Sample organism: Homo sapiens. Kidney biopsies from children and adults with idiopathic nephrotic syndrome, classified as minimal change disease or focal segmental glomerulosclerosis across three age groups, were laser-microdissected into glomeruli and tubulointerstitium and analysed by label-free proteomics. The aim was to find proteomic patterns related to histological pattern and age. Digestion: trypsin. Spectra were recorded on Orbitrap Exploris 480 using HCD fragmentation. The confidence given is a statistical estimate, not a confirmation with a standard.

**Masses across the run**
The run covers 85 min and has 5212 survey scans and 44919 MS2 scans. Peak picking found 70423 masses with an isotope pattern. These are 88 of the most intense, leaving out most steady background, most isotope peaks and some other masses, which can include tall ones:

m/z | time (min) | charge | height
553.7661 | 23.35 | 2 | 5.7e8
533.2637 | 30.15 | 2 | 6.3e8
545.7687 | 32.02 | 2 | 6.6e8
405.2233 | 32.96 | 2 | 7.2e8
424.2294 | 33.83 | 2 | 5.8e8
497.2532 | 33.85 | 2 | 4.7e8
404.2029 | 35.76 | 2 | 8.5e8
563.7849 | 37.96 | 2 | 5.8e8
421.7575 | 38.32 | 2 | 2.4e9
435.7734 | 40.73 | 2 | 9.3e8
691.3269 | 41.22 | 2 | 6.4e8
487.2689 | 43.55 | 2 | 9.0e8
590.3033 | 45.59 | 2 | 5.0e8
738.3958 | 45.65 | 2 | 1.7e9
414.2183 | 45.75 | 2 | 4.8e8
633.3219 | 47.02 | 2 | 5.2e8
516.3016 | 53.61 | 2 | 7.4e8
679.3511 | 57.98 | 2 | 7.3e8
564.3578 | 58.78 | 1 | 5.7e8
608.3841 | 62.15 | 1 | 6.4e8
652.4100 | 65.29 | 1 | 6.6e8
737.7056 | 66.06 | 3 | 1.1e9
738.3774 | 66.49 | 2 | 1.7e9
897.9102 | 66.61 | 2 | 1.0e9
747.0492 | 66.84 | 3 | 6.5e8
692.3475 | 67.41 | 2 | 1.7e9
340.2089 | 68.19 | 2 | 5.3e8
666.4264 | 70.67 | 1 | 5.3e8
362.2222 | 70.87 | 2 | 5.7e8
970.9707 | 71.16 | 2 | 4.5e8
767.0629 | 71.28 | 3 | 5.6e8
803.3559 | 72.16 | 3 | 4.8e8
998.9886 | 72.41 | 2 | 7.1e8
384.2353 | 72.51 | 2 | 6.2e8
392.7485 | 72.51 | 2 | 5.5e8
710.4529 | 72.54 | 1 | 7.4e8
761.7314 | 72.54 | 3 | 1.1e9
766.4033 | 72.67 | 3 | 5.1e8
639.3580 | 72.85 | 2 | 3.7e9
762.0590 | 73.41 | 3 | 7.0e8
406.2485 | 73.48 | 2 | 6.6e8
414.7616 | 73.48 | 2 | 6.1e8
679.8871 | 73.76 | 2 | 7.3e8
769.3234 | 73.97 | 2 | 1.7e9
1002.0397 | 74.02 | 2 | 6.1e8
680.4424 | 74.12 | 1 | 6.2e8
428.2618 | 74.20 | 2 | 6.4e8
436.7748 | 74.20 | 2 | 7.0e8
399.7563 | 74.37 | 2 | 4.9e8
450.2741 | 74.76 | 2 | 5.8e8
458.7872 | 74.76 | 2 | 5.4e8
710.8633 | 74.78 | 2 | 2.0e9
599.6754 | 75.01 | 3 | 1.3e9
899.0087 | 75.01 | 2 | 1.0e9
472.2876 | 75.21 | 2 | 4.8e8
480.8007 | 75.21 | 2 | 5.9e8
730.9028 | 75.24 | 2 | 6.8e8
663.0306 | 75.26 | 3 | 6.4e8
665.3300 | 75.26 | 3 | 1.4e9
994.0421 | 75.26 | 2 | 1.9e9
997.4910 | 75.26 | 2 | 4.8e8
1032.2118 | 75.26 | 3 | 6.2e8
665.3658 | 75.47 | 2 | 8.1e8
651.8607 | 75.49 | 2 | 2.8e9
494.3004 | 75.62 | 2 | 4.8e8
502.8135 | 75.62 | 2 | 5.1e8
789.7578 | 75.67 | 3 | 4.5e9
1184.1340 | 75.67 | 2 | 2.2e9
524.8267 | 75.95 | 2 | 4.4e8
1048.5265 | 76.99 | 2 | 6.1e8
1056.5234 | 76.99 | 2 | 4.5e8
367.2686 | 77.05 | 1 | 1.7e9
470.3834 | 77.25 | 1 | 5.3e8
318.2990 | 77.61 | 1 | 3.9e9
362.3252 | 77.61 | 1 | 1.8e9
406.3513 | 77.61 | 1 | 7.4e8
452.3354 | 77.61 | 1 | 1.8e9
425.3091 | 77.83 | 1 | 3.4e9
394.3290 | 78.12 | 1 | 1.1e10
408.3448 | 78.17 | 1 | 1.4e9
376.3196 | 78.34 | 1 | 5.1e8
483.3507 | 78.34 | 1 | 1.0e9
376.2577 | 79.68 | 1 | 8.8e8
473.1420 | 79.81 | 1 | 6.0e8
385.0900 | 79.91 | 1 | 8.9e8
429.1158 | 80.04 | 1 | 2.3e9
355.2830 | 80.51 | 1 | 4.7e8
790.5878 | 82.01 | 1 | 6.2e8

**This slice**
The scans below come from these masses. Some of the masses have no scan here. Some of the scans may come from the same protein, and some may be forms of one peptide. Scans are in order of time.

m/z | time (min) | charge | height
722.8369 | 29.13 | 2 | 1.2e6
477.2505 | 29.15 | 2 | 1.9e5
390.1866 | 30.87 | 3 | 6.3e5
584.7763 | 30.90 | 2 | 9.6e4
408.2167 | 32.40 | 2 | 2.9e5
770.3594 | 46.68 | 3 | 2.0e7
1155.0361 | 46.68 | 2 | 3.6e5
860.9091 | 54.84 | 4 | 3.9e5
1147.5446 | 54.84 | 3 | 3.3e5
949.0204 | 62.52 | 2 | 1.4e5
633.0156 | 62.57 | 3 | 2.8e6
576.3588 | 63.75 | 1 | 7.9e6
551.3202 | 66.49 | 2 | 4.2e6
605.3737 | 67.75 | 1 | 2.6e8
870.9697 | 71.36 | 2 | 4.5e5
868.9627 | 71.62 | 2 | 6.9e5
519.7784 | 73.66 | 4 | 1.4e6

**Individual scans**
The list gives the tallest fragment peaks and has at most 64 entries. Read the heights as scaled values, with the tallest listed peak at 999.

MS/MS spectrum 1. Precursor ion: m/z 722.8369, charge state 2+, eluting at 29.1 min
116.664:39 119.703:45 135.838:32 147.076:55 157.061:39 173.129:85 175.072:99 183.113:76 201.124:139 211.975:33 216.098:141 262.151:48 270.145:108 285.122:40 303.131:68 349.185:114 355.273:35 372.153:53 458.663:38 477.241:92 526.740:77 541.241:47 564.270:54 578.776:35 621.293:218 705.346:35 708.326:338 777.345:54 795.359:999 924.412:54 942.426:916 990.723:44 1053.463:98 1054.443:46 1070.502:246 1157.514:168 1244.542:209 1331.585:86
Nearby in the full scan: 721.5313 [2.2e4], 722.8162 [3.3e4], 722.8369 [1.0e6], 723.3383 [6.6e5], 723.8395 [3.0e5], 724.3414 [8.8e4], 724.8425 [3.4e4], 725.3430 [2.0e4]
Suggested sequence: LSSSQFSSGSQSSR, secure, 99%
Explained peaks:
147.076  internal-SS-CO
157.061  internal-SS-H2O
173.129  a2
175.072  internal-SS
183.113  b2-H2O
201.124  b2
216.098  internal-SQ
262.151  y2
270.145  b3-H2O
285.122  internal-SSQ-H2O
303.131  internal-SSQ
349.185  y3
477.241  y4
526.740  y10-H2O++
564.270  y5
621.293  y6
708.326  y7
777.345  y8-H2O
795.359  y8
924.412  y9-H2O
942.426  y9
1053.463  y10-NH3
1070.502  y10
1157.514  y11
1244.542  y12
1331.585  y13

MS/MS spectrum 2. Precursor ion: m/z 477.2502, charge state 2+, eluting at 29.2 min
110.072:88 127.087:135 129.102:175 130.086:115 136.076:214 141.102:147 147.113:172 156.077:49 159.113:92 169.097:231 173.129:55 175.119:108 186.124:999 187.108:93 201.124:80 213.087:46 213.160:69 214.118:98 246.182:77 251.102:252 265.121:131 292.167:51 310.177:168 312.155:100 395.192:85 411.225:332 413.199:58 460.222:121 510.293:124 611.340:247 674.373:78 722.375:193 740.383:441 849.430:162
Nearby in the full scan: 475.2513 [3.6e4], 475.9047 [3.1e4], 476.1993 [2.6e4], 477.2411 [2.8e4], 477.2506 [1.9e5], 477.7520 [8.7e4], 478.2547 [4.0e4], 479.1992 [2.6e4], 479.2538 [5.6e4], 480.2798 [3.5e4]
Suggested sequence: NVETVTYK, secure, 99%
Explained peaks:
129.102  y1-H2O
130.086  y1-NH3
136.076  Imm-Y
147.113  y1
173.129  internal-TV-CO
186.124  a2
201.124  internal-TV
214.118  b2
292.167  y2-H2O
310.177  y2
411.225  y3
510.293  y4
611.340  y5
722.375  y6-H2O
740.383  y6

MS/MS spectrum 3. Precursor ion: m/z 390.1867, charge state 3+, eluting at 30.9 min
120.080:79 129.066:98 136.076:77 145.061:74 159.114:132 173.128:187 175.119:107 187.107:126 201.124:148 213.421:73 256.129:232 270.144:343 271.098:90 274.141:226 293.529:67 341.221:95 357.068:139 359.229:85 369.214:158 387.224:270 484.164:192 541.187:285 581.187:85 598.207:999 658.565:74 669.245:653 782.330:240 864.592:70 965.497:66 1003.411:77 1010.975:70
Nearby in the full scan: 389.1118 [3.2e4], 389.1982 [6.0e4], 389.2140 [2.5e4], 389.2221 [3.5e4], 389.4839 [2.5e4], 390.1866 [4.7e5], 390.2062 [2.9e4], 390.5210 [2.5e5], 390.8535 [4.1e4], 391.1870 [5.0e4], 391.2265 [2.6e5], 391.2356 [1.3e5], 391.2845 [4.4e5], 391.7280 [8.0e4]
Suggested sequence: ISSVLAGGSC[+119.0041]R, probable, 85%
Explained peaks:
129.066  internal-AG
145.061  internal-GS
159.114  internal-SV-CO
173.128  a2
175.119  y1
187.107  internal-SV
201.124  b2
256.129  internal-SSV-H2O
270.144  b3-H2O
271.098  y4++
274.141  internal-SSV
341.221  internal-VLAG
359.229  a4
369.214  b4-H2O
387.224  b4
484.164  y3
541.187  y4
581.187  y5-NH3
598.207  y5
669.245  y6
782.330  y7

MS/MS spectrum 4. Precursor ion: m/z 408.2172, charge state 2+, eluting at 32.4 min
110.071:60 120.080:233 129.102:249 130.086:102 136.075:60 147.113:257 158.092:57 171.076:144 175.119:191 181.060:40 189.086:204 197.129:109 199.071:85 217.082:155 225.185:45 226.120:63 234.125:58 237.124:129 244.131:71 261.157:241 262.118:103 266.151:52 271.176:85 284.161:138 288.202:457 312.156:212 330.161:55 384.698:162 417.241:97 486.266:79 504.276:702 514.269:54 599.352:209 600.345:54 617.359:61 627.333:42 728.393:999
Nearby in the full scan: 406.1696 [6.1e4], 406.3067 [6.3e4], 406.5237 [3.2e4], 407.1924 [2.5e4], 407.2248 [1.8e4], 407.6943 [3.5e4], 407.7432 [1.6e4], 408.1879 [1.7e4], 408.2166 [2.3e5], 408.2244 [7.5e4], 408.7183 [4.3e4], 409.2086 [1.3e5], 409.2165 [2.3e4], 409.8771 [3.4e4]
Suggested sequence: SE[-18.0106]ISELR, uncertain, 50%; or S[-18.0106]EISELR, outside chance, 25%; or SEIS[-18.0106]ELR, outside chance, 10%
These differ only in where the modification sits.
Explained peaks, assuming the first:
158.092  y1-NH3
171.076  a2
175.119  y1
181.060  b2-H2O
189.086  internal-SE-CO
199.071  b2
217.082  internal-SE
244.131  y4-NH3++
271.176  y2-NH3
284.161  a3
288.202  y2
312.156  b3
417.241  y3
486.266  y4-H2O
504.276  y4
599.352  y5-H2O
617.359  y5
728.393  y6

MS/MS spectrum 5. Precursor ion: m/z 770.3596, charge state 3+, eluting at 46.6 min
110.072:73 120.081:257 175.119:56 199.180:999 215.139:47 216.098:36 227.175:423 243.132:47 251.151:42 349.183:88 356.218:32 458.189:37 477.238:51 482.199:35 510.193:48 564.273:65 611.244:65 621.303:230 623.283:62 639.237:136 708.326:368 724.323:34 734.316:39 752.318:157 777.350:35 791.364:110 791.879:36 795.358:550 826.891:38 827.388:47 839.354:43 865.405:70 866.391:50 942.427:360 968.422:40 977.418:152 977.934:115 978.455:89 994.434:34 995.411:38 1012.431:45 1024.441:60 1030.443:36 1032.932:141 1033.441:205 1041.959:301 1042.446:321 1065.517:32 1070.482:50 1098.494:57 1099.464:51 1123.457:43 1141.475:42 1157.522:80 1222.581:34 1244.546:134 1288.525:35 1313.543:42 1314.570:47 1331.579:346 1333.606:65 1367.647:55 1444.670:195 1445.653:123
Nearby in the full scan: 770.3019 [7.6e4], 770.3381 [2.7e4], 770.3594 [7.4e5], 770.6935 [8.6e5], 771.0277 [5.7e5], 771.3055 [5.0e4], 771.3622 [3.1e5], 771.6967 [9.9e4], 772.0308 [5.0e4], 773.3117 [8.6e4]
Compared with scan 1, the neutral mass is about 864.40 Da heavier. Recurring here: that scan's y6, y7, y8, y9, y10, y11, y12 and y13. Shifted by that mass: that scan's b2 to 1065.517 (b10 here).
Suggested sequence: LLEGEDAHLSSSQFSSGSQSSR, secure, 99%
Explained peaks:
110.072  Imm-H
120.081  Imm-F
175.119  y1
199.180  a2
215.139  internal-LE-CO
216.098  internal-SQ
227.175  b2
243.132  internal-LE
251.151  internal-HL
349.183  y3
356.218  b3
477.238  y4
564.273  y5
621.303  y6
708.326  y7
777.350  y8-H2O
791.364  y15++
795.358  y8
826.891  y16++
827.388  y16++ 13C
865.405  b8
942.427  y9
968.422  y19-H2O++
977.418  y19++
1032.932  y20-H2O++
1033.441  y20-NH3++
1041.959  y20++
1065.517  b10
1070.482  y10
1098.494  y21++
1157.522  y11
1244.546  y12
1314.570  y13-NH3
1331.579  y13
1367.647  b13
1444.670  y14

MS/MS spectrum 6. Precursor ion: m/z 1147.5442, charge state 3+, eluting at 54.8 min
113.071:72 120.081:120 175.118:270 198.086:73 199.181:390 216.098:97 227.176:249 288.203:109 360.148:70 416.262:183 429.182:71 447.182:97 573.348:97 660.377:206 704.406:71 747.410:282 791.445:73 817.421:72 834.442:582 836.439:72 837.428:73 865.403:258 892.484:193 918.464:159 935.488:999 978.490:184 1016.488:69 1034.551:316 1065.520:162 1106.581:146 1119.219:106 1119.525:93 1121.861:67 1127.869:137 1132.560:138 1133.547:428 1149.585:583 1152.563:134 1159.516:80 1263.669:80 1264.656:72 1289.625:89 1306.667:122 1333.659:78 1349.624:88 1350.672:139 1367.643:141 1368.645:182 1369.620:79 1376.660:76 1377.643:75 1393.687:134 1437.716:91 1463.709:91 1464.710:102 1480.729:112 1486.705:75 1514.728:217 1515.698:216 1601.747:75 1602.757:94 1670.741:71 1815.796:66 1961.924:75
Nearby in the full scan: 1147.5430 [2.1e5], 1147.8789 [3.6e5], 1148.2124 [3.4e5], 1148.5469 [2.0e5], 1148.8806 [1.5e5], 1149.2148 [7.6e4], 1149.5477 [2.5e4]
Suggested sequence: LLEGEDAHLSSSQFSSGSQSSRDVTSSSRQ[+0.9840]IR isolated at M+1, probable, 90%
Explained peaks:
120.081  Imm-F
175.118  y1
198.086  internal-SQ-H2O
199.181  a2
216.098  internal-SQ
227.176  b2
288.203  y2
360.148  internal-SGSQ
573.348  y4
660.377  y5
747.410  y6
817.421  y7-NH3
834.442  y7
865.403  b8
918.464  y8-NH3
935.488  y8
978.490  b9
1034.551  y9
1065.520  b10
1132.560  y10-NH3
1149.585  y10
1152.563  b11
1349.624  b13-H2O
1367.643  b13
1368.645  b13 13C
1514.728  b14
1601.747  b15
1602.757  b15 13C
1815.796  b18-NH3

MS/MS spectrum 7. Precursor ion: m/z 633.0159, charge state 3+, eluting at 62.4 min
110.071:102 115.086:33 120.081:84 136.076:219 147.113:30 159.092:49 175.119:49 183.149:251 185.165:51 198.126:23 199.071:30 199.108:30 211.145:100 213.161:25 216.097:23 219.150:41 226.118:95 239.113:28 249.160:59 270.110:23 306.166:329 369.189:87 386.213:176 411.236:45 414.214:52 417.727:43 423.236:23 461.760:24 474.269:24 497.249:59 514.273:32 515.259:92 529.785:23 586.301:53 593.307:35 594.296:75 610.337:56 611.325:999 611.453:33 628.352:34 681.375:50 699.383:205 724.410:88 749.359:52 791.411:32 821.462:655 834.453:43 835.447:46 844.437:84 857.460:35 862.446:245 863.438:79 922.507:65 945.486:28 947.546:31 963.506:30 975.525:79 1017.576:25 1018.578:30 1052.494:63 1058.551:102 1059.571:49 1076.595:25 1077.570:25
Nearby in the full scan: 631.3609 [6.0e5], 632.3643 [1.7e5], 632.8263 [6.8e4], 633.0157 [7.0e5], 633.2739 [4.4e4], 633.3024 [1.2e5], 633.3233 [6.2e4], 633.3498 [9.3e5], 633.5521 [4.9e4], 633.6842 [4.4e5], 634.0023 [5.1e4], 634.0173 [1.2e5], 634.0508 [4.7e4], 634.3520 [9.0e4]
Suggested sequence: IYHTIAYLTPLPQPNR, secure, 99%
Explained peaks:
110.071  Imm-H
136.076  Imm-Y
175.119  y1
183.149  internal-PL-CO
199.108  internal-TP
211.145  internal-PL
226.118  internal-PQ
239.113  internal-HT
249.160  a2
306.166  y5++
369.189  y3-NH3
386.213  y3
411.236  y7++
414.214  b3
423.236  internal-HTIA
461.760  y8++
497.249  b4-H2O
514.273  y4
515.259  b4
529.785  b9-H2O++
594.296  y5-NH3
610.337  b5-H2O
611.325  y5
628.352  b5
681.375  b6-H2O
699.383  b6
724.410  y6
821.462  y7
834.453  a7
844.437  b7-H2O
862.446  b7
922.507  y8
975.525  b8
1017.576  y9-H2O
1018.578  y9-NH3

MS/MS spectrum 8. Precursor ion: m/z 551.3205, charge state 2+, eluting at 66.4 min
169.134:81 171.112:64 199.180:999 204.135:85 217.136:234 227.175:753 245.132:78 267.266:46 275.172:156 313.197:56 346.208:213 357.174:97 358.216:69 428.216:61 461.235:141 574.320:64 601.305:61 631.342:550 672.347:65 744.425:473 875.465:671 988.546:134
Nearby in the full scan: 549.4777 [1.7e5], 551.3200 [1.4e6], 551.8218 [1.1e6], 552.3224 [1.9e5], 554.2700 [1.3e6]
Suggested sequence: ILMLGLDAAGK, secure, 99%
Explained peaks:
171.112  internal-LG
199.180  a2
204.135  y2
217.136  internal-LM-CO
227.175  b2
245.132  internal-LM
275.172  y3
346.208  y4
358.216  b3
461.235  y5
574.320  y6
631.342  y7
744.425  y8
875.465  y9
988.546  y10

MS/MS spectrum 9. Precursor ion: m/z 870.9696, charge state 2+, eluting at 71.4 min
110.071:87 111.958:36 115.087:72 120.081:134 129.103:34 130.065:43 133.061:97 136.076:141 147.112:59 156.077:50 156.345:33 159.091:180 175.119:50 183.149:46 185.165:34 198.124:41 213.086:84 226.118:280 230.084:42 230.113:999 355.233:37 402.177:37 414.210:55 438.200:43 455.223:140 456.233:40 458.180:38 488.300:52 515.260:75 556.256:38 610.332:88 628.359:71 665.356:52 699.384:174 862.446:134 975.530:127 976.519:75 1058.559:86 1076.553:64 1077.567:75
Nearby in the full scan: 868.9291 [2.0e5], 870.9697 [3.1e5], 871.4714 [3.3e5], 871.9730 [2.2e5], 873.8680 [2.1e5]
Compared with scan 7, this peptide measures about 156.10 Da lighter. Recurring here: that scan's b3, b4, b6, b7 and b8. Shifted by that mass: scan 7's y3 to 230.113 (y2 here), y5 to 455.223 (y4 here), y7 to 665.356 (y6 here).
Suggested sequence: IYHTIAYLTPLPQPN, secure, 99%
Explained peaks:
110.071  Imm-H
133.061  y1
136.076  Imm-Y
198.124  internal-PQ-CO
213.086  y2-NH3
226.118  internal-PQ
230.113  y2
402.177  internal-YHT
414.210  b3
438.200  y4-NH3
455.223  y4
515.260  b4
610.332  b5-H2O
665.356  y6
699.384  b6
862.446  b7
975.530  b8
1058.559  b9-H2O

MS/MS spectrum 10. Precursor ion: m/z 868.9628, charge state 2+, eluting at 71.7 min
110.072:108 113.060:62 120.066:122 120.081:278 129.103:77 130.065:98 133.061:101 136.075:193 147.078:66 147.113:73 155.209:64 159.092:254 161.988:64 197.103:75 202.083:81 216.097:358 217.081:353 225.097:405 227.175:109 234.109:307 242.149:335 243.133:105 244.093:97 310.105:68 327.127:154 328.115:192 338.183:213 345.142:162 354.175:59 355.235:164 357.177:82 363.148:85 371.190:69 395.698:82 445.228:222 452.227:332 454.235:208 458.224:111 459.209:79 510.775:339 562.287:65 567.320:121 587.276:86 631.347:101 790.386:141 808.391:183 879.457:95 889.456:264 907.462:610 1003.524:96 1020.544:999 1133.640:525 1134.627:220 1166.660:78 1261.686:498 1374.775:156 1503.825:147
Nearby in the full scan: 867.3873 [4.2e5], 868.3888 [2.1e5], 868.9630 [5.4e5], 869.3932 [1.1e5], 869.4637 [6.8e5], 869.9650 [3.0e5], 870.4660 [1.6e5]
Suggested sequence: SHINPTGTVLLQLENT, secure, 99%
Explained peaks:
110.072  Imm-H
120.066  y1
197.103  a2
216.097  y2-H2O
217.081  y2-NH3
225.097  b2
227.175  internal-LL
234.109  y2
242.149  internal-LQ
243.133  internal-LE
244.093  internal-EN
338.183  b3
345.142  y3-H2O
355.235  internal-LLQ
357.177  internal-LEN
363.148  y3
371.190  internal-QLE
395.698  b8-H2O++
445.228  b9-H2O++
452.227  b4
454.235  b9++
458.224  y4-H2O
459.209  y4-NH3
510.775  b10++
567.320  b11++
587.276  y5-NH3
631.347  b12++
790.386  b8-H2O
808.391  b8
889.456  b9-H2O
907.462  b9
1003.524  b10-NH3
1020.544  b10
1133.640  b11
1261.686  b12
1374.775  b13
1503.825  b14

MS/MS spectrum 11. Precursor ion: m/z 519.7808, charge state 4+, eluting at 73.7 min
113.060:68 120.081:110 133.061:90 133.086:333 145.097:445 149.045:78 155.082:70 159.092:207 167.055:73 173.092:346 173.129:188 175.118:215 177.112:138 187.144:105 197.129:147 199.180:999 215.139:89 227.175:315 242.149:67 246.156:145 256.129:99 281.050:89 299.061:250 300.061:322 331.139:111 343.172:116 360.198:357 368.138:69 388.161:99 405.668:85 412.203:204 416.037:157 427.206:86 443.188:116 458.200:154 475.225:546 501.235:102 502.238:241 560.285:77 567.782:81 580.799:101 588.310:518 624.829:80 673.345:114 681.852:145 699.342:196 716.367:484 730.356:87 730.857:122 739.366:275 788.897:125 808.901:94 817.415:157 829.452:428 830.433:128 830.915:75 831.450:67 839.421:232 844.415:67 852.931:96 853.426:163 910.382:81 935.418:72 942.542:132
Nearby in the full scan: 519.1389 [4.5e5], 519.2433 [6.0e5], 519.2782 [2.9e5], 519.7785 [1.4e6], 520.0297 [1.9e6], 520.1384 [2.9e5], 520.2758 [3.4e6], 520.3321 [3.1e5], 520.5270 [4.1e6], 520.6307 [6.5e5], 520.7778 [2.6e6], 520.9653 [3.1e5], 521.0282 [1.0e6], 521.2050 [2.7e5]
Suggested sequence: not identified

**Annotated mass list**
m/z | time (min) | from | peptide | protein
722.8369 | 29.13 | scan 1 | LSSSQFSSGSQSSR | KRT14 (or a close relative), a contaminant
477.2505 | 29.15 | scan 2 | NVETVTYK | ARF6 (or a close relative)
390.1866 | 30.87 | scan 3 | ISSVLAGGSC[+119.0041]R | KRT14 (or a close relative), a contaminant
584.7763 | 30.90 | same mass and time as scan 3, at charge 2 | ISSVLAGGSC[+119.0041]R | KRT14 (or a close relative), a contaminant
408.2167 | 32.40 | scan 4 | SE[-18.0106]ISELR (site uncertain) | KRT14 (or a close relative), a contaminant
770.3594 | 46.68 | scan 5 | LLEGEDAHLSSSQFSSGSQSSR | KRT14 (or a close relative), a contaminant
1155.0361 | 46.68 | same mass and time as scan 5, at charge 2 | LLEGEDAHLSSSQFSSGSQSSR | KRT14 (or a close relative), a contaminant
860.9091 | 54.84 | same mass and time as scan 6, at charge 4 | LLEGEDAHLSSSQFSSGSQSSRDVTSSSRQ[+0.9840]IR isolated at M+1 | KRT14 (or a close relative), a contaminant
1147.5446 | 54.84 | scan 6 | LLEGEDAHLSSSQFSSGSQSSRDVTSSSRQ[+0.9840]IR isolated at M+1 | KRT14 (or a close relative), a contaminant
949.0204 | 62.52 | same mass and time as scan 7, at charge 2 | IYHTIAYLTPLPQPNR | MGST1
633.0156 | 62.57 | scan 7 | IYHTIAYLTPLPQPNR | MGST1
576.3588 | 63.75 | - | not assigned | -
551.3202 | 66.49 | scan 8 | ILMLGLDAAGK | ARF6
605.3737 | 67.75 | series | likely an ethoxylated polymer, one of a series 44.026 Da apart in neutral mass | -
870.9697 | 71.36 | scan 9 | IYHTIAYLTPLPQPN | MGST1
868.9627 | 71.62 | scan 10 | SHINPTGTVLLQLENT | GLA
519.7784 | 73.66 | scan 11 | not assigned | -

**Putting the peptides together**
- Scans 1, 3, 4, 5 and 6: 5 peptides of Keratin, type I cytoskeletal 14 (KRT14, P02533), a common contaminant. These scans cover residues 31-41, 329-335 and 418-449 of its 472 residues. 2 of the peptides could also come from a close relative.
- Scans 2 and 8: 2 peptides of ADP-ribosylation factor 6 (ARF6, P62330). These scans cover residues 16-26 and 48-55 of its 175 residues. 1 of the peptides could also come from a close relative.
- Scans 7 and 9: 2 peptides of Microsomal glutathione S-transferase 1 (MGST1, P10620). These scans cover residues 115-130 of its 155 residues.